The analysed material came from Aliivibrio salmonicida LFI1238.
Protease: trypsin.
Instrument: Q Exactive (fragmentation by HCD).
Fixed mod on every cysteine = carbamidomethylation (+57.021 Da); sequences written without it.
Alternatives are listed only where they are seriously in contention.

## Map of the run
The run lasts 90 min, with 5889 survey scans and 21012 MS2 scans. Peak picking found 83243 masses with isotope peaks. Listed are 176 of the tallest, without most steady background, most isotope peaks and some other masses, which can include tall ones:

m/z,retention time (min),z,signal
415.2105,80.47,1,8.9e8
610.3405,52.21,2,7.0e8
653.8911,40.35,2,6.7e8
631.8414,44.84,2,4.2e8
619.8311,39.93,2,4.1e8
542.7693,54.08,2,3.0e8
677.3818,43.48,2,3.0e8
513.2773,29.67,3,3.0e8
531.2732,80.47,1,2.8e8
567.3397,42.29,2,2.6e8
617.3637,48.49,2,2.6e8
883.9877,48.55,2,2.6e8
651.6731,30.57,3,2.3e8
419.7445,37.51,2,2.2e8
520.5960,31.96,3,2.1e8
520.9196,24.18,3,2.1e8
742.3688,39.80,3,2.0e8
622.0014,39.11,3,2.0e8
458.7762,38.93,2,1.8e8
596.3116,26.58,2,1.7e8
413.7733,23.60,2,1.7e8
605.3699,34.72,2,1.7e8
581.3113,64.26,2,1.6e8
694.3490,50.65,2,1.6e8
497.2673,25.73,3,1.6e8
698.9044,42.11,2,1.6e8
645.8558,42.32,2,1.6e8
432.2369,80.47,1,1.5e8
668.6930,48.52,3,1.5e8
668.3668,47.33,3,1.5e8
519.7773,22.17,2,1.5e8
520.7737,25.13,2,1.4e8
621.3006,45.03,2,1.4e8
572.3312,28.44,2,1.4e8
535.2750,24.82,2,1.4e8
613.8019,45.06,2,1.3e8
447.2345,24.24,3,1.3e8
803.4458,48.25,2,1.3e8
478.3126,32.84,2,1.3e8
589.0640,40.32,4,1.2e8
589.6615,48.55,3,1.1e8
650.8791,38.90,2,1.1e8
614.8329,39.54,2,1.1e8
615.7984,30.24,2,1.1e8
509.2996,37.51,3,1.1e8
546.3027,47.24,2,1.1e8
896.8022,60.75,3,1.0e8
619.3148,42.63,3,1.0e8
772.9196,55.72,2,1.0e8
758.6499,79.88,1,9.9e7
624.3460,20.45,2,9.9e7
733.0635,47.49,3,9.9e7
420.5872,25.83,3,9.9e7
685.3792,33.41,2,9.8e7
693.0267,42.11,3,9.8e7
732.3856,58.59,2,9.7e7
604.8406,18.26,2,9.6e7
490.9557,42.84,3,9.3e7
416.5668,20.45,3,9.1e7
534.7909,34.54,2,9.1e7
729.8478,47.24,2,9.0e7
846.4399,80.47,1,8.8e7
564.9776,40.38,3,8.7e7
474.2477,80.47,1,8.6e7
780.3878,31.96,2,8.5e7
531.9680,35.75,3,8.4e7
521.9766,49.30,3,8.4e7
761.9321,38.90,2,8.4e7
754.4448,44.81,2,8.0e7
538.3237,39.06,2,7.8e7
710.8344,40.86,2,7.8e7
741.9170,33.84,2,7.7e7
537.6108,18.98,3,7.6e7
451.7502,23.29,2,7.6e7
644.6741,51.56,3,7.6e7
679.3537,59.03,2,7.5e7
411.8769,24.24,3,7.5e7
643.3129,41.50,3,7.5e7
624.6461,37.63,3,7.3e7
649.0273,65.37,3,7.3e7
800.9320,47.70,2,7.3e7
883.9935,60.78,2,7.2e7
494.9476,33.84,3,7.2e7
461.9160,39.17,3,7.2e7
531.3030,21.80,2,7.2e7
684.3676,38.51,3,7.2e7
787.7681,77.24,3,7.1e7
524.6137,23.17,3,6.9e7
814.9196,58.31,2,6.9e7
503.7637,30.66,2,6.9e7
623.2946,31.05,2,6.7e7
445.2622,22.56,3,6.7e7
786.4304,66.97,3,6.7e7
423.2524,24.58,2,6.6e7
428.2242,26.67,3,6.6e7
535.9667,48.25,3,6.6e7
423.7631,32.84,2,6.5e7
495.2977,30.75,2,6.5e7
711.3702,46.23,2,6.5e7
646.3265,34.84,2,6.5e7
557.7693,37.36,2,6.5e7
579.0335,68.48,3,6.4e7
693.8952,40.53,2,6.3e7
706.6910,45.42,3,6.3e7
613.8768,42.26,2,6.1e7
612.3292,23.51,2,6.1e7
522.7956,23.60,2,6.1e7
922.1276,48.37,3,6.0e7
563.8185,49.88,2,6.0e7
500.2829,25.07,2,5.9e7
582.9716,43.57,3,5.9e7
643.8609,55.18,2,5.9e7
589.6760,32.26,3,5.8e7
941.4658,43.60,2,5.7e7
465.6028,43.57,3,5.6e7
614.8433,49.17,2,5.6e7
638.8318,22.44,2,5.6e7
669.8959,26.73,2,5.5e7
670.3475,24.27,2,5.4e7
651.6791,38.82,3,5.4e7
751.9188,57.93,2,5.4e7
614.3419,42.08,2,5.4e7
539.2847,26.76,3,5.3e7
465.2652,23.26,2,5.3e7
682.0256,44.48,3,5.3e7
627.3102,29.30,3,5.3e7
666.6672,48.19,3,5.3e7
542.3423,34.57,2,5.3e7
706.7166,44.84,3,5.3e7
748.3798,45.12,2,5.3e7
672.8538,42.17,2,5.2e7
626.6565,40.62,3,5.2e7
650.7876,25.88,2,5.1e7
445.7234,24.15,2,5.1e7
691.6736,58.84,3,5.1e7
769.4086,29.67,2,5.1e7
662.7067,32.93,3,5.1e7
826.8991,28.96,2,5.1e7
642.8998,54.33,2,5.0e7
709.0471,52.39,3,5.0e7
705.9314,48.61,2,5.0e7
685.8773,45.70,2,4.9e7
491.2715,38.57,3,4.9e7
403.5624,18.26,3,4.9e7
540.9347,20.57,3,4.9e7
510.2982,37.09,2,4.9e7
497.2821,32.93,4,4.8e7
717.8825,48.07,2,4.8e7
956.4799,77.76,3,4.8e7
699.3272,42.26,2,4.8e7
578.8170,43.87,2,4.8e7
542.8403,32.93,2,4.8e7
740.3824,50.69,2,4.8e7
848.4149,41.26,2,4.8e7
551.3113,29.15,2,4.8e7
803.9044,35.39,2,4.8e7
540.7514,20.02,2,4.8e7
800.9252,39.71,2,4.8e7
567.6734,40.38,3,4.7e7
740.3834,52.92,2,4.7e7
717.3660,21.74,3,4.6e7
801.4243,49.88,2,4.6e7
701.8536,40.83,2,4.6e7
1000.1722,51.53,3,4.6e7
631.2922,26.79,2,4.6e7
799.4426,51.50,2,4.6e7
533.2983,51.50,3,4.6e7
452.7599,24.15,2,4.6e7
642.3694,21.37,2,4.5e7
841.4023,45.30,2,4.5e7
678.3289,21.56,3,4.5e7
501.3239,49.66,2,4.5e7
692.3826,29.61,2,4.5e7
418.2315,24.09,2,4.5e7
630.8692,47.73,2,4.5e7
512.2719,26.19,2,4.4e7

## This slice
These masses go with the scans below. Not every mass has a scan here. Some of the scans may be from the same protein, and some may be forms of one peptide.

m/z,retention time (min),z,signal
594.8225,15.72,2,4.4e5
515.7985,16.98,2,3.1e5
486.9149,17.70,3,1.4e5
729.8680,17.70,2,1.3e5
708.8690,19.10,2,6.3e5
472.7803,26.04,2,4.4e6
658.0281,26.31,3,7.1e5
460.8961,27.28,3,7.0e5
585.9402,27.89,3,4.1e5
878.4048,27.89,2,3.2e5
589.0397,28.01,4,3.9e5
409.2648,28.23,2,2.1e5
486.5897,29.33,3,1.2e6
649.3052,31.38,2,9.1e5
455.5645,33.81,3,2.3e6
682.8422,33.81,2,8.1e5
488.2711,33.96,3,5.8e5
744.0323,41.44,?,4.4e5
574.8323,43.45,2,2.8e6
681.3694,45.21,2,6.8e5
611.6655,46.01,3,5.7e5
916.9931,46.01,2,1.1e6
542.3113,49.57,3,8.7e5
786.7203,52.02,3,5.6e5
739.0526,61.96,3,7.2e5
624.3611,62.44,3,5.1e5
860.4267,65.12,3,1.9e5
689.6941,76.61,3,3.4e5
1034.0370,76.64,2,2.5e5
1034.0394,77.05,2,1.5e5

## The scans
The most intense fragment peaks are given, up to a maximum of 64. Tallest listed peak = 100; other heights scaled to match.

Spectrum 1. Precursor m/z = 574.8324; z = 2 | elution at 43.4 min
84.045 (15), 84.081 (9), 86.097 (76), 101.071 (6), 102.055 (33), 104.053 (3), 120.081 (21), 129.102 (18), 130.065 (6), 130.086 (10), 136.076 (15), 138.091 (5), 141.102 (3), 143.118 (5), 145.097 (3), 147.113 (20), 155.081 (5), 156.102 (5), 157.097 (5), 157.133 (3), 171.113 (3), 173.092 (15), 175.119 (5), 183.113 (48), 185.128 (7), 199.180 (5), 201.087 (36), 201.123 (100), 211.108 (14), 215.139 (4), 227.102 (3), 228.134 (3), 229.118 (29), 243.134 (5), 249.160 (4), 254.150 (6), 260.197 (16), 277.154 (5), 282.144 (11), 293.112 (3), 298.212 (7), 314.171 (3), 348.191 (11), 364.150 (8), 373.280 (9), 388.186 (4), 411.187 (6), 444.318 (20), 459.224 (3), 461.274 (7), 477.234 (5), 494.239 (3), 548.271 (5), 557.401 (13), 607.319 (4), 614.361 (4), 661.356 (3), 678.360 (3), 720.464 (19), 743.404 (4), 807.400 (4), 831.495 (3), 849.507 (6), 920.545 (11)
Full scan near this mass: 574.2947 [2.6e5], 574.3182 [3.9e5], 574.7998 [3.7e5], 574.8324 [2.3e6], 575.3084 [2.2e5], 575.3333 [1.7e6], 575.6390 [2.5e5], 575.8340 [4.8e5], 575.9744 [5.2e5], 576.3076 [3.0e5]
Best candidate: EVAEYIALLK (high, 99%)
From: TatD-related deoxyribonuclease (VSAL_I2247, B6EJ06)
Peaks accounted for: 84.045 imm(E-H2O); 84.081 imm(K-NH3); 86.097 imm(L/I); 102.055 a1+; 129.102 y1-H2O+; 130.086 y1-NH3+; 136.076 imm(Y); 143.118 int(VA-CO); 147.113 y1+; 157.133 int(IA-CO); 171.113 int(VA); 173.092 int(AE-CO); 185.128 int(IA); 201.087 int(AE); 201.123 a2+; 211.108 b2-H2O+; 229.118 b2+; 249.160 int(YI-CO); 260.197 y2+; 277.154 int(YI); 282.144 b3-H2O+; 293.112 int(EY); 298.212 int(IAL); 348.191 int(YIA); 364.150 int(AEY); 373.280 y3+; 411.187 b4-H2O+; 444.318 y4+; 461.274 int(YIAL); 477.234 int(AEYI); 557.401 y5+; 720.464 y6+; 831.495 y7-H2O+; 849.507 y7+; 920.545 y8+

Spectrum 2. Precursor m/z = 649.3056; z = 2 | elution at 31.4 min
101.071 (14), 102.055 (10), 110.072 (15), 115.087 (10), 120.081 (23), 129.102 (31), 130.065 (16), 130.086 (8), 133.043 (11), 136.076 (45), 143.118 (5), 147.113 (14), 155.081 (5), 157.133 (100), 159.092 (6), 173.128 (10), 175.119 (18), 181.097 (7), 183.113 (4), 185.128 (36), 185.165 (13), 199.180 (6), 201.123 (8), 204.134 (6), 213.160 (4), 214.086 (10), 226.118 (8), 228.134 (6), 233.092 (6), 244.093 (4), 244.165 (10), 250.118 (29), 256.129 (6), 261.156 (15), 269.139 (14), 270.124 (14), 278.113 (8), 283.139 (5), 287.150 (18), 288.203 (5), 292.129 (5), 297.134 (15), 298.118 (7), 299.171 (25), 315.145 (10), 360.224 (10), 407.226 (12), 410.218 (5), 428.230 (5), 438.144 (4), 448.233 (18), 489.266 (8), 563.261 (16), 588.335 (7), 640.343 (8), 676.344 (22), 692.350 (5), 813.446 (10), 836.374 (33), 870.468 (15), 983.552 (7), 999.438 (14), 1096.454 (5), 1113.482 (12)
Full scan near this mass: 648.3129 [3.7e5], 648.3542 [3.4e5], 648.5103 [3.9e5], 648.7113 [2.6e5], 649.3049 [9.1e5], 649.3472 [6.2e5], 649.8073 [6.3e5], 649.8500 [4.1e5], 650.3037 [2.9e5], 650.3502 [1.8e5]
Best candidate: AINYCLDCLR (high, 99%)
From: Zn-ribbon-containing protein (VSAL_I0700, B6EGG9)
Peaks accounted for: 133.043 imm(C(cam)); 136.076 imm(Y); 157.133 a2+; 175.119 y1+; 185.128 b2+; 228.134 int(IN); 250.118 int(NY-CO); 278.113 int(NY); 288.203 y2+; 299.171 b3+; 438.144 int(NYC); 448.233 y3+; 563.261 y4+; 676.344 y5+; 836.374 y6+; 999.438 y7+; 1096.454 y8-NH3+; 1113.482 y8+
Apparently also in the isolation window: QWLGPQVEVGGK, charge 2, m/z 649.35; its peaks: 147.113 y1+; 204.134 y2+; 261.156 y3+; 315.145 b2+; 360.224 y4+; 428.230 b3+; 489.266 y5+; 588.335 y6+; 813.446 y8+; 870.468 y9+; 983.552 y10+

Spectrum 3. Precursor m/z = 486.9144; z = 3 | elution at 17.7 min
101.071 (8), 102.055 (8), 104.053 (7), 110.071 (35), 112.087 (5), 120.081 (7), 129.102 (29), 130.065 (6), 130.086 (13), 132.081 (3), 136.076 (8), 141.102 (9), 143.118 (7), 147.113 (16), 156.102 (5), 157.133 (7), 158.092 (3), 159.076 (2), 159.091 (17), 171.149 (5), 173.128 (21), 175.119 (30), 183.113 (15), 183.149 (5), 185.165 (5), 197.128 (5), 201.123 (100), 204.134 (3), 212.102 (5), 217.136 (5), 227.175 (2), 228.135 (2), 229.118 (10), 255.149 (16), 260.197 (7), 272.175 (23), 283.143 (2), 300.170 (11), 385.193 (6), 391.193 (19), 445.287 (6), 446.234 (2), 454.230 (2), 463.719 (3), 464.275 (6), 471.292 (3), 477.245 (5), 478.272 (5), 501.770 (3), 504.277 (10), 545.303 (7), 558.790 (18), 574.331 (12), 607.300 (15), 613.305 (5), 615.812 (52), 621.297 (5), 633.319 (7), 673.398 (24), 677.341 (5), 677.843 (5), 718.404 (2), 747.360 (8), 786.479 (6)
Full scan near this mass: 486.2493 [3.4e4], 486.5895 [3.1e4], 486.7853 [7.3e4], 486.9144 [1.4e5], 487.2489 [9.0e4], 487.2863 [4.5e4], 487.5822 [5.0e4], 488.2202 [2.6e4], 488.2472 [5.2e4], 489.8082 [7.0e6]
Best candidate: DLNNRVNELSER (high, 99%)
From: Cell division protein ZapA (VSAL_I2540, B6EKP4)
Peaks accounted for: 102.055 imm(E); 112.087 imm(R-NH3); 158.092 y1-NH3+; 175.119 y1+; 201.123 a2+; 229.118 b2+; 385.193 int(NNR); 391.193 y3+; 501.770 y8++; 504.277 y4+; 558.790 y9++; 607.300 y10-NH3++; 613.305 b5+; 615.812 y10++; 633.319 y5+; 747.360 y6+
Apparently also in the isolation window: WLVEAARK, charge 2, m/z 486.78; its peaks: 147.113 y1+; 300.170 b2+; 445.287 y4+; 574.331 y5+; 673.398 y6+; 786.479 y7+

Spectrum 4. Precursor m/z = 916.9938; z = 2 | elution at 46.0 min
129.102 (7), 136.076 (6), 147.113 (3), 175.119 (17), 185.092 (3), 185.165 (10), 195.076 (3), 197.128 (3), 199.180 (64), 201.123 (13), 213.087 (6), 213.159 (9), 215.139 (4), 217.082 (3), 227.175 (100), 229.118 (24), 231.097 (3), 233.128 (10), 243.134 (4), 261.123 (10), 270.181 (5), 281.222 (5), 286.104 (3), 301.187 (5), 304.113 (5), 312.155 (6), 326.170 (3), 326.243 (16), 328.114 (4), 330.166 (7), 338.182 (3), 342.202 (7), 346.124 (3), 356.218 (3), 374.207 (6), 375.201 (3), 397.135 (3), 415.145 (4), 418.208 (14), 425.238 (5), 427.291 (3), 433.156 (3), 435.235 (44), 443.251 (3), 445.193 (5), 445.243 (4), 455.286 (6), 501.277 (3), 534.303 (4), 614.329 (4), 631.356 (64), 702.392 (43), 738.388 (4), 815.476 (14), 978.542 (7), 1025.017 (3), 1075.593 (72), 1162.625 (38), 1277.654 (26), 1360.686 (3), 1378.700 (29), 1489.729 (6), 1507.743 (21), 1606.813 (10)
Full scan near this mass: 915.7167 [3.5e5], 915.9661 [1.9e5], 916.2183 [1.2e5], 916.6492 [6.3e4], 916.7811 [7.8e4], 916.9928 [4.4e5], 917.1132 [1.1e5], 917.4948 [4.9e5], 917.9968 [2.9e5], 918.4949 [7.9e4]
Best candidate: LLVETDSPYLAPVPYR (high, 99%)
From: TatD-related deoxyribonuclease (VSAL_I2247, B6EJ06)
Peaks accounted for: 136.076 imm(Y); 175.119 y1+; 185.092 int(SP); 185.165 int(LV-CO); 197.128 int(PV); 199.180 a2+; 201.123 int(VE-CO); 213.087 int(ET-H2O); 213.159 int(LV); 217.082 int(TD); 227.175 b2+; 229.118 int(VE); 231.097 int(ET); 233.128 int(PY-CO); 261.123 int(PY); 286.104 int(TDS-H2O); 304.113 int(TDS); 312.155 int(VET-H2O); 326.243 b3+; 328.114 int(ETD-H2O); 330.166 int(VET); 338.182 y2+; 342.202 int(LVE); 346.124 int(ETD); 374.207 int(PYL); 418.208 y3-NH3+; 427.291 a4+; 433.156 int(ETDS); 435.235 y3+; 443.251 int(LVET); 445.193 int(VETD); 445.243 int(PYLA); 455.286 b4+; 534.303 y4+; 614.329 y5-NH3+; 631.356 y5+; 702.392 y6+; 815.476 y7+; 978.542 y8+; 1075.593 y9+; 1162.625 y10+; 1277.654 y11+; 1360.686 y12-H2O+; 1378.700 y12+; 1489.729 y13-H2O+; 1507.743 y13+; 1606.813 y14+

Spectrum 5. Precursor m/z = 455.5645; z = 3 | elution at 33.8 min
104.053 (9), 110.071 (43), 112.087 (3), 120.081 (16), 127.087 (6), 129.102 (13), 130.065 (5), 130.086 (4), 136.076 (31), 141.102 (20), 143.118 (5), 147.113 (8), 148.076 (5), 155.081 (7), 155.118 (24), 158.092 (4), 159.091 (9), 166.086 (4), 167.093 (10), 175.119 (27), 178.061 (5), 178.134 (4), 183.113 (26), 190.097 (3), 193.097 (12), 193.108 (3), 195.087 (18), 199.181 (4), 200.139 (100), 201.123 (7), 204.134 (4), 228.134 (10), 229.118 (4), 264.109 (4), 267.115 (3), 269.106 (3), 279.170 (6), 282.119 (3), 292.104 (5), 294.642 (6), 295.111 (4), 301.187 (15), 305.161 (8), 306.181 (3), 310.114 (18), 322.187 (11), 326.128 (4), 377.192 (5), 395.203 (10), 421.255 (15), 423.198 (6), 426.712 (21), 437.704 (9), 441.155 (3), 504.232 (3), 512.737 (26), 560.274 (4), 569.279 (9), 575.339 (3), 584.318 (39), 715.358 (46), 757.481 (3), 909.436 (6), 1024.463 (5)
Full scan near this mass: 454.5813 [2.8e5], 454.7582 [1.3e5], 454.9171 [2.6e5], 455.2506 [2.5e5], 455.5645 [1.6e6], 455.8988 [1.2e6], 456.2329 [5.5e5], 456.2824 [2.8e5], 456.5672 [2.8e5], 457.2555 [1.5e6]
Best candidate: NIIDGHMYVFR (high, 99%)
From: Peptidase, S24-like (VSAL_p320_13, B6ET56)
Peaks accounted for: 104.053 imm(M); 110.071 imm(H); 112.087 imm(R-NH3); 120.081 imm(F); 136.076 imm(Y); 158.092 y1-NH3+; 167.093 int(GH-CO); 175.119 y1+; 195.087 int(GH); 200.139 a2+; 201.123 int(ID-CO); 228.134 b2+; 229.118 int(ID); 267.115 int(MY-CO); 269.106 int(HM); 295.111 int(MY); 305.161 y2-NH3+; 310.114 int(DGH); 322.187 y2+; 326.128 int(GHM); 421.255 y3+; 423.198 int(IDGH); 426.712 y6++; 441.155 int(DGHM); 512.737 y8++; 560.274 y9-H2O++; 569.279 y9++; 584.318 y4+; 715.358 y5+; 909.436 y7+; 1024.463 y8+

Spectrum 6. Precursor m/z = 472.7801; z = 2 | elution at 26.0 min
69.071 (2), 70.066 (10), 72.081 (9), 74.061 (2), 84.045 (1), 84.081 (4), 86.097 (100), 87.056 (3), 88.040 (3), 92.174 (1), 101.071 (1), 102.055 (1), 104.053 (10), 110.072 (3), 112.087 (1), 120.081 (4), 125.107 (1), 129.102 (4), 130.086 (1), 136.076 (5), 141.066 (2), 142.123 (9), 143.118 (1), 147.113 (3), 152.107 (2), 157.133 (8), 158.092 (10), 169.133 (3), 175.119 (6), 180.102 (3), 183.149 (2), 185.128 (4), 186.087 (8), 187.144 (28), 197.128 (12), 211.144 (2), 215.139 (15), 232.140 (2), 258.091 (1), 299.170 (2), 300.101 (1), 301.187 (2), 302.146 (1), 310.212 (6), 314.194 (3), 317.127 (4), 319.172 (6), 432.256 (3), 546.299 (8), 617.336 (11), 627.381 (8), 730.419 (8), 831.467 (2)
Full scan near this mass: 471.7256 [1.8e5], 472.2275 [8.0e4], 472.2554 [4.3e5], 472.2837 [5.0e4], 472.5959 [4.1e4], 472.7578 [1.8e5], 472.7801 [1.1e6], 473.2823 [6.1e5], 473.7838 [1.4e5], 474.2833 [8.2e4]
Best candidate: ITLANLSGR (high, 99%)
From: Superoxide dismutase [Cu-Zn] (sodC, B6ERD2)
Peaks accounted for: 74.061 imm(T); 86.097 imm(L/I); 87.056 imm(N); 112.087 imm(R-NH3); 157.133 int(LA-CO); 158.092 y1-NH3+; 175.119 y1+; 185.128 int(LA); 186.087 int(AN); 187.144 a2+; 197.128 b2-H2O+; 215.139 b2+; 232.140 y2+; 299.170 int(LAN); 302.146 y3-NH3+; 310.212 b3-H2O+; 319.172 y3+; 432.256 y4+; 546.299 y5+; 617.336 y6+; 730.419 y7+; 831.467 y8+

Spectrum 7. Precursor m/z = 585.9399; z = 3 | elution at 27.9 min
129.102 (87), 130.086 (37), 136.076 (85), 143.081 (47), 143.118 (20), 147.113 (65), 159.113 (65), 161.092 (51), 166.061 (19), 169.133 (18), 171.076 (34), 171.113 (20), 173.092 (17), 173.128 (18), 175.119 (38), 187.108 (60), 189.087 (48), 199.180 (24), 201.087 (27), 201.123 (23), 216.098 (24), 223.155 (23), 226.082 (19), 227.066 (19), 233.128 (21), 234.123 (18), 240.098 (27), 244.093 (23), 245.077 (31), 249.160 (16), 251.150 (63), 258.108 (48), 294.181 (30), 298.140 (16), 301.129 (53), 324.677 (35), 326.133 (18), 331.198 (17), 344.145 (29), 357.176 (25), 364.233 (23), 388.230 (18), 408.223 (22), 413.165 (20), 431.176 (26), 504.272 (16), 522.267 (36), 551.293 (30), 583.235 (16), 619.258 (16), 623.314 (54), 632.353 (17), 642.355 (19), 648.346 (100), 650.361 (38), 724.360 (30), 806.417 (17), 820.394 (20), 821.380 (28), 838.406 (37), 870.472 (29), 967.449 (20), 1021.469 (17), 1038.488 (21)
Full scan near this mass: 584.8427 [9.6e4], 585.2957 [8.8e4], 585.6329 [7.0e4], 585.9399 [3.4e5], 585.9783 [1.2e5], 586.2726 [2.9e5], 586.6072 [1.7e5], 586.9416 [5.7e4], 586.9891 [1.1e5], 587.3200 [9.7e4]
Best candidate: STSVEDVAENTTNNFK (high, 99%)
From: TatD-related deoxyribonuclease (VSAL_I2247, B6EJ06)
Peaks accounted for: 129.102 y1-H2O+; 130.086 y1-NH3+; 147.113 y1+; 161.092 a2+; 171.076 b2-H2O+; 189.087 b2+; 258.108 b3-H2O+; 294.181 y2+; 326.133 int(VED-H2O); 344.145 int(VED); 357.176 b4-H2O+; 408.223 y3+; 431.176 int(SVED); 522.267 y4+; 619.258 b6+; 623.314 y5+; 724.360 y6+; 820.394 y7-H2O+; 821.380 y7-NH3+; 838.406 y7+; 967.449 y8+; 1038.488 y9+

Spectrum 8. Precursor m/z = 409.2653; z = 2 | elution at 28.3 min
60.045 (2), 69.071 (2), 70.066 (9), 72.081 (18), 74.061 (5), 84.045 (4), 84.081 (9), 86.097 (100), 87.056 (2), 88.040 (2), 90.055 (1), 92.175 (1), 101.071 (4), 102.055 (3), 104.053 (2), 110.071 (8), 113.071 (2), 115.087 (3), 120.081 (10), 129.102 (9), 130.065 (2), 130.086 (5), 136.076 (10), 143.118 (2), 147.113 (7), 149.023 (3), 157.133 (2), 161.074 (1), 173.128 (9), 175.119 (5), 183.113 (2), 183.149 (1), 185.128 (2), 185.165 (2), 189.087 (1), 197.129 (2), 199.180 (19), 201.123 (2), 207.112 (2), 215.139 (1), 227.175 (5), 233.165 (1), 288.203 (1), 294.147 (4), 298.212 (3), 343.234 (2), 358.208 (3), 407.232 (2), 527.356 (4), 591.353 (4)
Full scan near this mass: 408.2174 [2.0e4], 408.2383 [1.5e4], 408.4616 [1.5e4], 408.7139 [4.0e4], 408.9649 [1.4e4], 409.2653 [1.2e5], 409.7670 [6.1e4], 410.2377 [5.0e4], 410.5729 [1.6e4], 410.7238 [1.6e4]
Best candidate: IIALLM(ox)K (high, 99%)
From: Two-component system response regulator (VSAL_II0418, B6ER42)
Peaks accounted for: 84.081 imm(K-NH3); 86.097 imm(L/I); 104.053 imm(M); 129.102 y1-H2O+; 130.086 y1-NH3+; 147.113 y1+; 157.133 int(IA-CO); 185.128 int(IA); 199.180 a2+; 227.175 b2+; 294.147 y2+; 298.212 b3+; 343.234 y3-CH4SO+; 407.232 y3+; 527.356 y5-CH4SO+; 591.353 y5+

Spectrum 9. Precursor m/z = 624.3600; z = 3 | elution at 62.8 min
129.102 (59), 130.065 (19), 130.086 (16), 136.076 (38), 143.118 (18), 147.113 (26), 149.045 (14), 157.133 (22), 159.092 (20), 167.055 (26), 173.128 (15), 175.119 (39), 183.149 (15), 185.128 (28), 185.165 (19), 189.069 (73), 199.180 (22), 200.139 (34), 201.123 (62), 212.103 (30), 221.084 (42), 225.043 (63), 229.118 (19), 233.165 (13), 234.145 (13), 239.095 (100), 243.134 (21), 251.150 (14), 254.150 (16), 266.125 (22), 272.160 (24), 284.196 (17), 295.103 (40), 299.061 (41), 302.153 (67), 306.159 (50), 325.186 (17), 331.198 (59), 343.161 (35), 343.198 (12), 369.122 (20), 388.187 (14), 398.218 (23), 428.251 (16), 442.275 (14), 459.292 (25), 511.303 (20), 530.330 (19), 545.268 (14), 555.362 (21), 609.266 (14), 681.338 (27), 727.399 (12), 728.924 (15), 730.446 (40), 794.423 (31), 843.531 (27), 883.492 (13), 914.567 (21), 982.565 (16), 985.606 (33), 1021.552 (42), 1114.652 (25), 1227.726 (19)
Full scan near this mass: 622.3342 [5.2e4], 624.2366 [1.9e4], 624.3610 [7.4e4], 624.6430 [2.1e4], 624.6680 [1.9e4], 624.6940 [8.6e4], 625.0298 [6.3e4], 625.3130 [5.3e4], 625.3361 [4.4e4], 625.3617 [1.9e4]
Best candidate: MGLLASALEAAISLAKPSK (high, 99%)
From: Cell division protein ZapA (VSAL_I2540, B6EKP4)
Peaks accounted for: 129.102 y1-H2O+; 130.086 y1-NH3+; 147.113 y1+; 189.069 b2+; 234.145 y2+; 254.150 int(LAS-H2O); 272.160 int(LAS); 284.196 int(GLL); 302.153 b3+; 331.198 y3+; 343.198 int(LASA); 459.292 y4+; 530.330 y5+; 728.924 y15++; 730.446 y7+; 843.531 y8+; 914.567 y9+; 985.606 y10+; 1114.652 y11+; 1227.726 y12+

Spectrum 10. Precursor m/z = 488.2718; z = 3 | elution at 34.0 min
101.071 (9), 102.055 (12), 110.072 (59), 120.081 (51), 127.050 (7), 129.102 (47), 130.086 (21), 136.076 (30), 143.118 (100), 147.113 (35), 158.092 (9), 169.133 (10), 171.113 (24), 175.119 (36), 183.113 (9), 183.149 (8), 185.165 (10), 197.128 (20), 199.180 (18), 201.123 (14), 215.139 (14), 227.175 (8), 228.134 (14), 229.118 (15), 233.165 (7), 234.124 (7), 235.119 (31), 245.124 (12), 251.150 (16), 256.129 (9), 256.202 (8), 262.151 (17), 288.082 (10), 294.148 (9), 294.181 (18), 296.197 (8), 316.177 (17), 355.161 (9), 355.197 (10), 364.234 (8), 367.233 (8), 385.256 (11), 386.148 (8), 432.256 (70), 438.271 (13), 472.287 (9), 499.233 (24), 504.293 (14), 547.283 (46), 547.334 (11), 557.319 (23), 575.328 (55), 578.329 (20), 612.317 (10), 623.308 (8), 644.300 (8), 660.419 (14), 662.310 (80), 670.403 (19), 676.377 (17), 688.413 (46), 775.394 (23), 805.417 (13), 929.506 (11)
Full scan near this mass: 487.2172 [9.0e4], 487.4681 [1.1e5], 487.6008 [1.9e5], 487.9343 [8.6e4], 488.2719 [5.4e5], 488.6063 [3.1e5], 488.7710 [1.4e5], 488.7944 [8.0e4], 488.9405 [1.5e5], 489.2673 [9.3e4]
Best candidate: HPVVAALLDDGLSR (high, 99%)
From: Ribosomal RNA small subunit methyltransferase J (rsmJ, B6EGR4)
Peaks accounted for: 110.072 imm(H); 143.118 int(VA-CO); 158.092 y1-NH3+; 169.133 int(PV-CO); 171.113 int(VA); 175.119 y1+; 183.113 int(LS-H2O); 197.128 int(PV); 199.180 int(LL-CO); 201.123 int(LS); 227.175 int(LL); 229.118 int(LD); 235.119 b2+; 245.124 y2-NH3+; 262.151 y2+; 288.082 int(DDG); 296.197 int(PVV); 316.177 b3-H2O+; 367.233 int(PVVA); 432.256 y4+; 438.271 int(PVVAA); 504.293 b5+; 547.283 y5+; 547.334 a6+; 557.319 b6-H2O+; 575.328 b6+; 644.300 y6-H2O+; 660.419 a7+; 662.310 y6+; 670.403 b7-H2O+; 688.413 b7+; 775.394 y7+
Apparently also in the isolation window: HTM(ox)ILLLTDIM(ox)K, charge 3, m/z 487.60; its peaks: 147.113 y1+; 294.148 y2+; 386.148 b3+; 499.233 b4+; 612.317 b5+; 623.308 y5+

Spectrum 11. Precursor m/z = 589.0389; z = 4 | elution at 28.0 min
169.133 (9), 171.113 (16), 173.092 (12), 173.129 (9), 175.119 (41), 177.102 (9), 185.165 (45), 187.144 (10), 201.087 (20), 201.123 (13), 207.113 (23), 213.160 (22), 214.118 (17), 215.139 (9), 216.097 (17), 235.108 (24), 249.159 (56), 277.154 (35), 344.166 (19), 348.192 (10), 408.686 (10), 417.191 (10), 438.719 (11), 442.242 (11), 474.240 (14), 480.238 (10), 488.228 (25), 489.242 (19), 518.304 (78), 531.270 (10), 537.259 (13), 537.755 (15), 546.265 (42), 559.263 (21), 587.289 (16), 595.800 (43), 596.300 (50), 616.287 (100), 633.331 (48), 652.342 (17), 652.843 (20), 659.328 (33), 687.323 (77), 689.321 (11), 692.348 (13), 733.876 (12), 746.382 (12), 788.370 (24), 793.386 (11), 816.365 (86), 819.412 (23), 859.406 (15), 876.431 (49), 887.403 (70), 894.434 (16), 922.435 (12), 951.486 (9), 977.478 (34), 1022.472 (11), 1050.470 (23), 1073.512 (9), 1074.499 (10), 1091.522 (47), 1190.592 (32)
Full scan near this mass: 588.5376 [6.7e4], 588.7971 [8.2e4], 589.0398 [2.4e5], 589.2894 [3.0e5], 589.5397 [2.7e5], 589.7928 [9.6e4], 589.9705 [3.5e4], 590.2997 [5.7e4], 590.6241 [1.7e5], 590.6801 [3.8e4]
Best candidate: no peptide assigned

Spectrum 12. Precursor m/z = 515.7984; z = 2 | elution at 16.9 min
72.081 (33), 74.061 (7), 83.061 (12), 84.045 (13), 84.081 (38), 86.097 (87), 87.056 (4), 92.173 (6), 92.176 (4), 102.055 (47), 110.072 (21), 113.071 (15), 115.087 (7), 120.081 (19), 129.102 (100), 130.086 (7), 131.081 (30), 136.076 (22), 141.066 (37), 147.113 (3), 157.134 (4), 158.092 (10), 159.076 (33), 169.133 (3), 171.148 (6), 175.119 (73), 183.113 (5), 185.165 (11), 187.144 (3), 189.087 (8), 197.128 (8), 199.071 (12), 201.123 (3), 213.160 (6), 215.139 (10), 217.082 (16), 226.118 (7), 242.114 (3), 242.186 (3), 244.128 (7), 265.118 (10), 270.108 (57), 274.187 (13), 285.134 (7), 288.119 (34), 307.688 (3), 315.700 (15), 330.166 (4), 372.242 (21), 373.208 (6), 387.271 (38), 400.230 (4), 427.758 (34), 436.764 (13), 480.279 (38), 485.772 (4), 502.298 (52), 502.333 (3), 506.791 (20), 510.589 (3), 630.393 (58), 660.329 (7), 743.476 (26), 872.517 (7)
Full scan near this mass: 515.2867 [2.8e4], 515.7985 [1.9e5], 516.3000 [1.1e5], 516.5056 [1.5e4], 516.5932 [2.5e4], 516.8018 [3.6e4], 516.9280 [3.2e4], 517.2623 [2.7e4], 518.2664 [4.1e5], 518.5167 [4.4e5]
Best candidate: ASELKDIVR (high, 99%)
From: TatD-related deoxyribonuclease (VSAL_I2247, B6EJ06)
Peaks accounted for: 72.081 imm(V); 84.045 imm(E-H2O); 84.081 imm(K-NH3); 86.097 imm(L/I); 102.055 imm(E); 131.081 a2+; 141.066 b2-H2O+; 158.092 y1-NH3+; 159.076 b2+; 175.119 y1+; 185.165 int(IV-CO); 189.087 int(SE-CO); 199.071 int(SE-H2O); 213.160 int(IV); 217.082 int(SE); 242.186 int(LK); 244.128 int(KD); 270.108 b3-H2O+; 274.187 y2+; 288.119 b3+; 315.700 y5++; 330.166 int(SEL); 372.242 y6++; 387.271 y3+; 427.758 y7-H2O++; 436.764 y7++; 480.279 y8++; 502.298 y4+; 506.791 parent-H2O++; 630.393 y5+; 743.476 y6+; 872.517 y7+

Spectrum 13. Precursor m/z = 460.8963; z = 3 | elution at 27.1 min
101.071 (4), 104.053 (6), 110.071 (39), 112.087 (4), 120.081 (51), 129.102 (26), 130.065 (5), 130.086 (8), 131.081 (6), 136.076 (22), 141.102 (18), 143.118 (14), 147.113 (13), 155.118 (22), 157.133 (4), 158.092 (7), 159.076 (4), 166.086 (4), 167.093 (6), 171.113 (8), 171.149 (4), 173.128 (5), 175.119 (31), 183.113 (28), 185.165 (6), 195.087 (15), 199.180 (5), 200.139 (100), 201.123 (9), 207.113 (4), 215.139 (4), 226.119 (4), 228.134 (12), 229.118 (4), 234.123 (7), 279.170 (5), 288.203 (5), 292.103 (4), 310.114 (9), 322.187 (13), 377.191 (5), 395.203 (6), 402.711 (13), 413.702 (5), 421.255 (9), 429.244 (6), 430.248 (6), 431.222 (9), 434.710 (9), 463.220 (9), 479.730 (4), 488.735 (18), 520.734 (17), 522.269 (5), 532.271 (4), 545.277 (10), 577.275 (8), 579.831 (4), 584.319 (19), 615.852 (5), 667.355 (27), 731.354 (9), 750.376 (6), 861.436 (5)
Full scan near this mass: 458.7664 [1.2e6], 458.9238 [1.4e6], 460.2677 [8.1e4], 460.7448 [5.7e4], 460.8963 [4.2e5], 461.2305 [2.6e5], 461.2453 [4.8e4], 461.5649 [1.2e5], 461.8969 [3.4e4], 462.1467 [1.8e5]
Compared with scan 5, this peptide measures about 16.00 Da heavier. The peaks in common include that scan's b2+, y1+, y2+, y3+ and y4+. Moved by the same mass, divided by the ion's charge: scan 5's y5+ to 731.354, y6++ to 434.710, y8++ to 520.734, y9++ to 577.275.
Best candidate: NIIDGHM(ox)YVFR (high, 99%)
From: Peptidase, S24-like (VSAL_p320_13, B6ET56)
Peaks accounted for: 104.053 imm(M); 110.071 imm(H); 112.087 imm(R-NH3); 120.081 imm(F); 136.076 imm(Y); 158.092 y1-NH3+; 167.093 int(GH-CO); 175.119 y1+; 195.087 int(GH); 200.139 a2+; 201.123 int(ID-CO); 228.134 b2+; 229.118 int(ID); 310.114 int(DGH); 322.187 y2+; 402.711 y6-CH4SO++; 421.255 y3+; 431.222 y7-CH4SO++; 434.710 y6++; 463.220 y7++; 488.735 y8-CH4SO++; 520.734 y8++; 545.277 y9-CH4SO++; 577.275 y9++; 584.319 y4+; 667.355 y5-CH4SO+; 731.354 y5+; 861.436 y7-CH4SO+

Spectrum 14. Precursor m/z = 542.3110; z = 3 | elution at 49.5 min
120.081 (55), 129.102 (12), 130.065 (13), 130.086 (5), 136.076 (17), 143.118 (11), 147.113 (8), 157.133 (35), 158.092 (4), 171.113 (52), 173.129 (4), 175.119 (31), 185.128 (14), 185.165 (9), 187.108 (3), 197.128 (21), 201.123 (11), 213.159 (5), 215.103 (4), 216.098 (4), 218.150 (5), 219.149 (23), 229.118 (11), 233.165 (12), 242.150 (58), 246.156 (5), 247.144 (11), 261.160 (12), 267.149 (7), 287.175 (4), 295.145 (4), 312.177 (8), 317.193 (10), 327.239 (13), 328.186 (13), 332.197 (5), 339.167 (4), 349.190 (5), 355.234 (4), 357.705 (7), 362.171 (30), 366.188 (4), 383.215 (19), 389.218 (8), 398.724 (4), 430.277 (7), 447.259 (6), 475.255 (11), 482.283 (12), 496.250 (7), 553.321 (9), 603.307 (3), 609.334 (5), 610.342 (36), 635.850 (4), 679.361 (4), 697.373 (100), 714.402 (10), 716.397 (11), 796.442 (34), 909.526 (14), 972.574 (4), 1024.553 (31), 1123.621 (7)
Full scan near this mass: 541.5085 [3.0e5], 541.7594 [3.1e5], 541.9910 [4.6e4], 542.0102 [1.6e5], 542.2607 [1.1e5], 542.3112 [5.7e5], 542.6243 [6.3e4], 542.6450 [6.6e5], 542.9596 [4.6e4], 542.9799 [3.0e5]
Best candidate: LGAIFVDLVSGAVAHR (high, 99%)
From: Ribosomal RNA small subunit methyltransferase J (rsmJ, B6EGR4)
Peaks accounted for: 120.081 imm(F); 143.118 a2+; 157.133 int(AI-CO); 158.092 y1-NH3+; 171.113 b2+; 175.119 y1+; 185.128 int(AI); 185.165 int(LV-CO); 187.108 int(VS); 201.123 int(DL-CO); 213.159 int(LV); 215.103 int(VD); 216.098 int(SGA); 219.149 int(FV-CO); 229.118 int(DL); 233.165 int(IF-CO); 242.150 b3+; 247.144 int(FV); 261.160 int(IF); 312.177 y2+; 327.239 a4+; 328.186 int(VDL); 332.197 int(AIF); 349.190 y7++; 355.234 b4+; 362.171 int(FVD); 366.188 y3-NH3+; 383.215 y3+; 389.218 int(GAIF); 398.724 y8++; 475.255 int(IFVD); 482.283 y4+; 553.321 y5+; 610.342 y6+; 635.850 y12++; 679.361 y7-H2O+; 697.373 y7+; 716.397 b7+; 796.442 y8+; 909.526 y9+; 1024.553 y10+; 1123.621 y11+

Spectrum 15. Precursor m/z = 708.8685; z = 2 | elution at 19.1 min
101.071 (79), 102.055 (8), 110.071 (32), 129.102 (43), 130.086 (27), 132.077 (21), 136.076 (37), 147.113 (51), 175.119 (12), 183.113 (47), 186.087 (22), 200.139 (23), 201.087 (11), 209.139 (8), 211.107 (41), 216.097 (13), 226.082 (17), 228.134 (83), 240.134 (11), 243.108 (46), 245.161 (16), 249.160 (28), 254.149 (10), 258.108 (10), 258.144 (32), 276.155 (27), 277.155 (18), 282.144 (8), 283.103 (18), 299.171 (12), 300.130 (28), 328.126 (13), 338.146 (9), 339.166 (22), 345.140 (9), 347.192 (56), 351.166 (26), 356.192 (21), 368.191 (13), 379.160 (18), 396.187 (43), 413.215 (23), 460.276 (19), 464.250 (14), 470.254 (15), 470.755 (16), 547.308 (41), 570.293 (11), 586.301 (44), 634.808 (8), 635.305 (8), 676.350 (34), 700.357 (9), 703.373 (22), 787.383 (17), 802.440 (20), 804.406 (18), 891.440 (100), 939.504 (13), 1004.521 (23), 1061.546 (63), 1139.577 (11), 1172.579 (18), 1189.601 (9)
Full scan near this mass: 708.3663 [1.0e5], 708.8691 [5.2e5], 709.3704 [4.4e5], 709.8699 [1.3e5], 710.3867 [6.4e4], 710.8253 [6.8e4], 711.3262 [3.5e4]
Best candidate: LNQGLSQESLAEK (high, 99%)
From: Peptidase, S24-like (VSAL_p320_13, B6ET56)
Peaks accounted for: 101.071 imm(Q); 102.055 imm(E); 129.102 y1-H2O+; 130.086 y1-NH3+; 147.113 y1+; 186.087 int(QG); 200.139 a2+; 201.087 int(AE); 211.107 b2-NH3+; 216.097 int(SQ); 228.134 b2+; 243.108 int(NQ); 258.108 int(QE); 258.144 y2-H2O+; 276.155 y2+; 299.171 int(QGL); 300.130 int(NQG); 339.166 b3-NH3+; 345.140 int(SQE); 347.192 y3+; 356.192 b3+; 396.187 b4-NH3+; 413.215 b4+; 460.276 y4+; 547.308 y5+; 586.301 y11-H2O++; 676.350 y6+; 700.357 parent-NH3++; 787.383 y7-NH3+; 804.406 y7+; 891.440 y8+; 1004.521 y9+; 1061.546 y10+; 1172.579 y11-NH3+; 1189.601 y11+

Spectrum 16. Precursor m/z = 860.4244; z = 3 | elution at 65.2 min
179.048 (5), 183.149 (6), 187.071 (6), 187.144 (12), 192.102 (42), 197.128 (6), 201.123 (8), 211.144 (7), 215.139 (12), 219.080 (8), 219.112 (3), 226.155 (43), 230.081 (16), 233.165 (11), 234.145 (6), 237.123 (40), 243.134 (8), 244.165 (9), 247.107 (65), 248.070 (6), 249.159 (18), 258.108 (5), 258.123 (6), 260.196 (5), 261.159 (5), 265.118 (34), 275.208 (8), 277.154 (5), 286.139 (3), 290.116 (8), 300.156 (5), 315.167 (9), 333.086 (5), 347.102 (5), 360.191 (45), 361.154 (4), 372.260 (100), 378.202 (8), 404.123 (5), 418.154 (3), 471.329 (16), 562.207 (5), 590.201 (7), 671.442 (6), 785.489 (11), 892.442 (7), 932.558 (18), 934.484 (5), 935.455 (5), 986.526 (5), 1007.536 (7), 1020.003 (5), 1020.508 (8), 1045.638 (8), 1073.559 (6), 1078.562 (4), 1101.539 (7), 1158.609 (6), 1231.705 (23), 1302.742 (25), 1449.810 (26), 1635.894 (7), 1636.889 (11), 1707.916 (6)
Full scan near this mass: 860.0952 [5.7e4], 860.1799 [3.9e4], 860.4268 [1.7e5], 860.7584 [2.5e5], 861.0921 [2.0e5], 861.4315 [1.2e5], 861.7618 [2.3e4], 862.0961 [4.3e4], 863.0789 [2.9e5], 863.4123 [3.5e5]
Best candidate: unassigned

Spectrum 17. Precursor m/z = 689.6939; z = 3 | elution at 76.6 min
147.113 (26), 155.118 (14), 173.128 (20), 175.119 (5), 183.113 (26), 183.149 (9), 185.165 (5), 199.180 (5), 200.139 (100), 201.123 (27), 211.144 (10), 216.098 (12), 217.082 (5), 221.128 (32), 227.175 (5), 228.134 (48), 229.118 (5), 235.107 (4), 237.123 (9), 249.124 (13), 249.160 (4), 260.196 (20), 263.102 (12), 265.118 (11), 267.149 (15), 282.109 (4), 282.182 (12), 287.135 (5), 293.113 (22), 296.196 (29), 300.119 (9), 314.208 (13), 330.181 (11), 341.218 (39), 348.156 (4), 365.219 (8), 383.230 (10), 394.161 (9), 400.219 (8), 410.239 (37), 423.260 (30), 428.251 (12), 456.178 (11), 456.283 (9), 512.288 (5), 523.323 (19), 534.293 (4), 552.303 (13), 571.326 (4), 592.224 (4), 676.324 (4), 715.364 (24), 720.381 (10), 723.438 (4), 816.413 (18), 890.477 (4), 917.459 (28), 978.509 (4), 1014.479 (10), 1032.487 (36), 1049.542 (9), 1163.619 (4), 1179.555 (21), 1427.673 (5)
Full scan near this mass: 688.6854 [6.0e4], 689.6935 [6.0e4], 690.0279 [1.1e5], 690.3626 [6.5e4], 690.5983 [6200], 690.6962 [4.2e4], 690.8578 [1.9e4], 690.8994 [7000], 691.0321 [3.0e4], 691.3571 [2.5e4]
Best candidate: NLLSIVTFFDTTYEYLK (high, 99%)
From: Peptidase, S24-like (VSAL_p320_13, B6ET56)
Peaks accounted for: 147.113 y1+; 173.128 int(LS-CO); 183.113 int(LS-H2O); 199.180 int(LL-CO); 200.139 a2+; 201.123 int(LS); 217.082 int(DT); 221.128 int(TF-CO); 227.175 int(LL); 228.134 b2+; 235.107 int(FD-CO); 237.123 int(TY-CO); 249.124 int(TF); 260.196 y2+; 263.102 int(FD); 265.118 int(TY); 293.113 int(YE); 296.196 int(LLS-H2O); 314.208 int(LLS); 341.218 b3+; 394.161 int(TYE); 410.239 b4-H2O+; 423.260 y3+; 428.251 b4+; 456.178 int(YEY); 523.323 b5-H2O+; 534.293 y4-H2O+; 552.303 y4+; 715.364 y5+; 723.438 b7-H2O+; 816.413 y6+; 917.459 y7+; 1014.479 y8-H2O+; 1032.487 y8+; 1179.555 y9+; 1427.673 y11+

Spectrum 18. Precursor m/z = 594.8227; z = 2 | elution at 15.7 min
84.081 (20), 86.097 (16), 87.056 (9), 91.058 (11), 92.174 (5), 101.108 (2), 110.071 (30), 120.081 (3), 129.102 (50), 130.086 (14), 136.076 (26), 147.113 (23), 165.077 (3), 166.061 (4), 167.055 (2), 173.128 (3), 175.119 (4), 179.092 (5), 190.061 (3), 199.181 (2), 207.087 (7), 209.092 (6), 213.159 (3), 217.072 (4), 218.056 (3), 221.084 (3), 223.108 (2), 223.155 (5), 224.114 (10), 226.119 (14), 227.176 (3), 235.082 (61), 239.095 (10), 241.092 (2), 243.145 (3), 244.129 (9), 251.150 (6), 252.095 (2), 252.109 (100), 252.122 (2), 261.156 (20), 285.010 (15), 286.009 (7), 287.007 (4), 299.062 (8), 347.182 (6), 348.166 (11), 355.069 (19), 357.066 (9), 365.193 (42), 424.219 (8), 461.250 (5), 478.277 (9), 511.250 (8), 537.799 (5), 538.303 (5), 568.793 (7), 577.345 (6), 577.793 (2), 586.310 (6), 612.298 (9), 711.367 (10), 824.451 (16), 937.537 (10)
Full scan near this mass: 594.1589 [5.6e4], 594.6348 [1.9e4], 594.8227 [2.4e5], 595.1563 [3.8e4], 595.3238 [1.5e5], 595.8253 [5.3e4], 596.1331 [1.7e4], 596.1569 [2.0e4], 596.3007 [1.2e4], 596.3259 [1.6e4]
Best candidate: NHLIVTSYNK (high, 99%)
From: Peptidase, S24-like (VSAL_p320_13, B6ET56)
Peaks accounted for: 84.081 imm(K-NH3); 86.097 imm(L/I); 87.056 a1+; 101.108 imm(K); 110.071 imm(H); 129.102 y1-H2O+; 130.086 y1-NH3+; 136.076 imm(Y); 147.113 y1+; 199.181 int(LI-CO); 213.159 int(IV); 223.155 int(HL-CO); 224.114 a2+; 227.176 int(LI); 235.082 b2-NH3+; 243.145 y2-H2O+; 244.129 y2-NH3+; 251.150 int(HL); 252.109 b2+; 261.156 y2+; 347.182 b3-H2O+; 348.166 b3-NH3+; 365.193 b3+; 424.219 y3+; 461.250 b4-NH3+; 478.277 b4+; 511.250 y4+; 537.799 y9++; 538.303 y9++ isotope; 577.345 b5+; 586.310 parent-NH3++; 612.298 y5+; 711.367 y6+; 824.451 y7+; 937.537 y8+

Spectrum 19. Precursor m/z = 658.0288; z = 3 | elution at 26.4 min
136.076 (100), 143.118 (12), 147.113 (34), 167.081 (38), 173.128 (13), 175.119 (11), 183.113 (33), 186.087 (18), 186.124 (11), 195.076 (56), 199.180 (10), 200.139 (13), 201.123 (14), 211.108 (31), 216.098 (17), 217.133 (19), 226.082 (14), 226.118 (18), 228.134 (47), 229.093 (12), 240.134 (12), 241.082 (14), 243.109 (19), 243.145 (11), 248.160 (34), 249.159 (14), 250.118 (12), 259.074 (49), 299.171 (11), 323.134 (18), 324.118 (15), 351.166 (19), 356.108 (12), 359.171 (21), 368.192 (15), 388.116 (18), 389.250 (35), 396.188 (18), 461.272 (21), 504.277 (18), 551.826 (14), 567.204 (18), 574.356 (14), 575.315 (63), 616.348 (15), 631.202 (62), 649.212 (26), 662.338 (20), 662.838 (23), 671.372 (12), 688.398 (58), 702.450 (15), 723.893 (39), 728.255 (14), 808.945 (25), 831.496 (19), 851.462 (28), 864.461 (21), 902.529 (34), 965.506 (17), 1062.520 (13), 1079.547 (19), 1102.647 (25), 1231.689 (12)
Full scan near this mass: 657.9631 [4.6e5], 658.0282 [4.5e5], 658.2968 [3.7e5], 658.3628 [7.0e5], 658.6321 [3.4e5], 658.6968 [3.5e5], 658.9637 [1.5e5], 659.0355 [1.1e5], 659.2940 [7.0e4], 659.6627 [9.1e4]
Against scan 15, the neutral mass is about 555.34 Da heavier. The peaks in common include scan 15's b2+ and y1+. Shifted by that mass: that scan's y2+ to 831.496 (y7+ here), y3+ to 902.529 (y8+ here), y5+ to 1102.647 (y10+ here), y6+ to 1231.689 (y11+ here).
Best candidate: LNQGLSQESLAEKINVTK (high, 99%)
From: Peptidase, S24-like (VSAL_p320_13, B6ET56)
Peaks accounted for: 147.113 y1+; 200.139 a2+; 211.108 b2-NH3+; 228.134 b2+; 248.160 y2+; 299.171 int(QGL); 396.188 b4-NH3+; 461.272 y4+; 551.826 y10++; 574.356 y5+; 616.348 y11++; 671.372 y12-H2O++; 702.450 y6+; 723.893 y13++; 808.945 y15++; 831.496 y7+; 864.461 y16-NH3++; 902.529 y8+; 1102.647 y10+; 1231.689 y11+
Apparently also in the isolation window: QM(ox)EEDPFNNYLADNKK, charge 3, m/z 657.96; its peaks: 389.250 y3+; 504.277 y4+; 575.315 y5+; 649.212 b5+; 688.398 y6+; 851.462 y7+; 965.506 y8+; 1079.547 y9+

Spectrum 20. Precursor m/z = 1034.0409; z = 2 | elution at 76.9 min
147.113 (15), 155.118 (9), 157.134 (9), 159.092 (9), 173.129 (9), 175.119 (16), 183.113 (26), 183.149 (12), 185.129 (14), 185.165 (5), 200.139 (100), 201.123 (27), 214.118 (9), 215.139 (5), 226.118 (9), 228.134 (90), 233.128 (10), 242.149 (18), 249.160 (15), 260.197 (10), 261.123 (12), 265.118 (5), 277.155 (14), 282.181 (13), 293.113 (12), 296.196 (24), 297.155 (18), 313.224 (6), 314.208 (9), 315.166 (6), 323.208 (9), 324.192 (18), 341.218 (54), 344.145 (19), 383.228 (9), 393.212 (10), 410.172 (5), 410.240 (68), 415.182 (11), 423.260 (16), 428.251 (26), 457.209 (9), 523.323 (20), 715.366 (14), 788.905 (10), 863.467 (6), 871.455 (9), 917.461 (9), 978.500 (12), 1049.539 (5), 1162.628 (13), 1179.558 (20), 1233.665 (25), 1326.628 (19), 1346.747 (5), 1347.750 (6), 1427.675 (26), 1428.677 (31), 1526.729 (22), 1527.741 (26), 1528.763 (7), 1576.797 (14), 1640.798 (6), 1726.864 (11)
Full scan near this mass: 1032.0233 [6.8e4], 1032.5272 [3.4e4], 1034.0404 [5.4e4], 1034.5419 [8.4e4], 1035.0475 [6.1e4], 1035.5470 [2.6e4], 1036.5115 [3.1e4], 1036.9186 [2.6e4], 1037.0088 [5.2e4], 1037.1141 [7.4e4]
Same neutral mass as scan 17, in a different charge state and at about the same time. Recurring here: scan 17's b4+, y1+, y2+, y3+, y5+, y7+, y9+ and y11+.
Best candidate: NLLSIVTFFDTTYEYLK (high, 99%)
From: Peptidase, S24-like (VSAL_p320_13, B6ET56)
Peaks accounted for: 147.113 y1+; 173.129 int(LS-CO); 183.113 int(LS-H2O); 200.139 a2+; 201.123 int(LS); 228.134 b2+; 249.160 int(YL-CO); 260.197 y2+; 265.118 int(TY); 277.155 int(YL); 293.113 int(YE); 296.196 int(LLS-H2O); 313.224 a3+; 314.208 int(LLS); 323.208 b3-H2O+; 324.192 b3-NH3+; 341.218 b3+; 410.172 int(FFD); 410.240 b4-H2O+; 423.260 y3+; 428.251 b4+; 523.323 b5-H2O+; 715.366 y5+; 917.461 y7+; 1179.558 y9+; 1326.628 y10+; 1427.675 y11+; 1428.677 y11+ isotope; 1526.729 y12+; 1527.741 y12+ isotope; 1726.864 y14+

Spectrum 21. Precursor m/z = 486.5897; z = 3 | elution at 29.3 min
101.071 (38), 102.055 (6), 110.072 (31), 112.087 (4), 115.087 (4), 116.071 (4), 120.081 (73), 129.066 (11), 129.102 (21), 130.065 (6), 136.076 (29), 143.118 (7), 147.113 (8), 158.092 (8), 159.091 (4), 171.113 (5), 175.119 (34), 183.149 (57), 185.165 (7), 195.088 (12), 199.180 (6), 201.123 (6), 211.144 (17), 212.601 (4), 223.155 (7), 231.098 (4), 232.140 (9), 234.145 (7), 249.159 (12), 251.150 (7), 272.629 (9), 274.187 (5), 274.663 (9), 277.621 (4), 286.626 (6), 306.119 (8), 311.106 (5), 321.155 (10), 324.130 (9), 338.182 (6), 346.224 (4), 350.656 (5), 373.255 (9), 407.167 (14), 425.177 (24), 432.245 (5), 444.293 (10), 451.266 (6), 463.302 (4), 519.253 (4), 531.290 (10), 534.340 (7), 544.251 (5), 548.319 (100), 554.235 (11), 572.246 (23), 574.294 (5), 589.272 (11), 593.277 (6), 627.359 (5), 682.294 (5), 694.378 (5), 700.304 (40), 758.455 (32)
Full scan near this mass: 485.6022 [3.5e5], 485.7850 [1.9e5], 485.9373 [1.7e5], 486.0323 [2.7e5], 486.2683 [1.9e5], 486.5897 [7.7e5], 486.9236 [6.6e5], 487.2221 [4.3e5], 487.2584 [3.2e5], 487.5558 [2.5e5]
Best candidate: HGETFQPIPLYR (high, 99%)
From: Zn-ribbon-containing protein (VSAL_I0700, B6EGG9)
Peaks accounted for: 101.071 imm(Q); 102.055 imm(E); 110.072 imm(H); 112.087 imm(R-NH3); 120.081 imm(F); 136.076 imm(Y); 158.092 y1-NH3+; 175.119 y1+; 183.149 int(PI-CO); 195.088 b2+; 211.144 int(PI); 231.098 int(ET); 274.663 y4++; 277.621 b5-H2O++; 286.626 b5++; 306.119 b3-H2O+; 321.155 y2-NH3+; 324.130 b3+; 338.182 y2+; 350.656 b6++; 407.167 b4-H2O+; 425.177 b4+; 451.266 y3+; 531.290 y4-NH3+; 544.251 a5+; 548.319 y4+; 554.235 b5-H2O+; 572.246 b5+; 682.294 b6-H2O+; 700.304 b6+; 758.455 y6+

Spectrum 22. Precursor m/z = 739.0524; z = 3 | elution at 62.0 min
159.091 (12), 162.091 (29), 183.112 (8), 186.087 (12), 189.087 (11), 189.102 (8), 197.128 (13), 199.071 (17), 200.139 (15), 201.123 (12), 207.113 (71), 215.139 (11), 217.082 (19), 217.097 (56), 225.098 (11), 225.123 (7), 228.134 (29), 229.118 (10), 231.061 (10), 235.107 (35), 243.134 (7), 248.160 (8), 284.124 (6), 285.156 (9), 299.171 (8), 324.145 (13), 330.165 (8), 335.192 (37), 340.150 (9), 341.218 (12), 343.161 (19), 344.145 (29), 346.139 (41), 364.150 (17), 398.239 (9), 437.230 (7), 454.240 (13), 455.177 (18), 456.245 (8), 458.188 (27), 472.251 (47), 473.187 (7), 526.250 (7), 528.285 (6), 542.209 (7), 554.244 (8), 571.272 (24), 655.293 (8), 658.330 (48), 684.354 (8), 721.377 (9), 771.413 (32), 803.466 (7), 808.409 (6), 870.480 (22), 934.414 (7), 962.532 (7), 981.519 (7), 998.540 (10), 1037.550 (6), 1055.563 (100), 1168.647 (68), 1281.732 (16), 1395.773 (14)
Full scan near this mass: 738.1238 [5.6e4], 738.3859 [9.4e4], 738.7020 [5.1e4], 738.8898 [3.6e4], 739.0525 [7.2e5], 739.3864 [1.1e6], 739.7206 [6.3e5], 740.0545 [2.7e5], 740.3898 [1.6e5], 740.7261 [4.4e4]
Best candidate: FSELDDLNIIGQVIWHSTK (high, 99%)
From: Peptidase, S24-like (VSAL_p320_13, B6ET56)
Peaks accounted for: 186.087 int(GQ); 189.087 int(ST); 199.071 int(SE-H2O); 200.139 int(LN-CO); 201.123 int(LD-CO); 207.113 a2+; 215.139 int(EL-CO); 217.082 int(SE); 217.097 b2-H2O+; 225.098 int(HS); 225.123 int(EL-H2O); 228.134 int(LN); 229.118 int(LD); 231.061 int(DD); 235.107 b2+; 243.134 int(EL); 248.160 y2+; 285.156 int(GQV); 299.171 int(IGQ); 324.145 int(WH); 330.165 int(SEL); 335.192 y3+; 341.218 int(LNI); 343.161 int(DLN); 344.145 int(LDD); 346.139 b3-H2O+; 364.150 b3+; 398.239 int(NIIG); 437.230 int(IWH); 454.240 y4-H2O+; 456.245 int(DLNI); 458.188 int(DDLN); 472.251 y4+; 473.187 int(ELDD); 528.285 y9++; 658.330 y5+; 771.413 y6+; 870.480 y7+; 934.414 b8+; 981.519 y8-NH3+; 998.540 y8+; 1037.550 y9-H2O+; 1055.563 y9+; 1168.647 y10+; 1281.732 y11+; 1395.773 y12+

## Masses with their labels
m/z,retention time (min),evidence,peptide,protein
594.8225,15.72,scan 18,NHLIVTSYNK,"Peptidase, S24-like (B6ET56)"
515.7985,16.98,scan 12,ASELKDIVR,TatD-related deoxyribonuclease (B6EJ06)
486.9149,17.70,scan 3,DLNNRVNELSER,Cell division protein ZapA (B6EKP4)
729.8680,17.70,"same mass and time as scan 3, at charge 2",DLNNRVNELSER,Cell division protein ZapA (B6EKP4)
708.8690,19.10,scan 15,LNQGLSQESLAEK,"Peptidase, S24-like (B6ET56)"
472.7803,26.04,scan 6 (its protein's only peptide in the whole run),ITLANLSGR,sodC (rests on one peptide)
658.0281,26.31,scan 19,LNQGLSQESLAEKINVTK,"Peptidase, S24-like (B6ET56)"
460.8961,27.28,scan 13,NIIDGHM(ox)YVFR,"Peptidase, S24-like (B6ET56)"
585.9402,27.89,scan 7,STSVEDVAENTTNNFK,TatD-related deoxyribonuclease (B6EJ06)
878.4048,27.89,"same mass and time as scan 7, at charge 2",STSVEDVAENTTNNFK,TatD-related deoxyribonuclease (B6EJ06)
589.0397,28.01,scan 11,no label,-
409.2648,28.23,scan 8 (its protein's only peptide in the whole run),IIALLM(ox)K,Two-component system response regulator (B6ER42) (rests on one peptide)
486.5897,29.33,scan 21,HGETFQPIPLYR,Zn-ribbon-containing protein (B6EGG9)
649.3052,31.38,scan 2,AINYCLDCLR,Zn-ribbon-containing protein (B6EGG9)
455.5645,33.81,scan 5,NIIDGHMYVFR,"Peptidase, S24-like (B6ET56)"
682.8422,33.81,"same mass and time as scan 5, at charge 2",NIIDGHMYVFR,"Peptidase, S24-like (B6ET56)"
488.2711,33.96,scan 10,HPVVAALLDDGLSR,rsmJ
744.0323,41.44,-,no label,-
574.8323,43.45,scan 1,EVAEYIALLK,TatD-related deoxyribonuclease (B6EJ06)
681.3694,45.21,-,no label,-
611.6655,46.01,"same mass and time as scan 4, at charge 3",LLVETDSPYLAPVPYR,TatD-related deoxyribonuclease (B6EJ06)
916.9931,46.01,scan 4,LLVETDSPYLAPVPYR,TatD-related deoxyribonuclease (B6EJ06)
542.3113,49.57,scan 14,LGAIFVDLVSGAVAHR,rsmJ
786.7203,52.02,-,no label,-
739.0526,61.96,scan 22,FSELDDLNIIGQVIWHSTK,"Peptidase, S24-like (B6ET56)"
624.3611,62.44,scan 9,MGLLASALEAAISLAKPSK,Cell division protein ZapA (B6EKP4)
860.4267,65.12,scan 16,no label,-
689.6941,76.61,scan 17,NLLSIVTFFDTTYEYLK,"Peptidase, S24-like (B6ET56)"
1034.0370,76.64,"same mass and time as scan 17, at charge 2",NLLSIVTFFDTTYEYLK,"Peptidase, S24-like (B6ET56)"
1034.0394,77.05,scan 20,NLLSIVTFFDTTYEYLK,"Peptidase, S24-like (B6ET56)"

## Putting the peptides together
- Scans 1, 4, 7 and 12: 4 peptides of TatD-related deoxyribonuclease (VSAL_I2247, B6EJ06). These scans cover residues 184-192, 199-214 and 225-250 of its 256 residues.
- Scans 2 and 21: 2 peptides of Zn-ribbon-containing protein (VSAL_I0700, B6EGG9). These scans cover residues 22-31 and 124-135 of its 257 residues.
- Scans 3 and 9: 2 peptides of Cell division protein ZapA (VSAL_I2540, B6EKP4). These scans cover residues 38-49 and 88-106 of its 113 residues.
- Scans 5, 13, 15, 17, 18, 19, 20 and 22: 6 peptides of Peptidase, S24-like (VSAL_p320_13, B6ET56). These scans cover residues 13-30, 47-63, 142-152, 167-176 and 185-203 of its 205 residues.
- Scans 10 and 14: 2 peptides of Ribosomal RNA small subunit methyltransferase J (rsmJ, B6EGR4). These scans cover residues 52-67 and 119-132 of its 260 residues.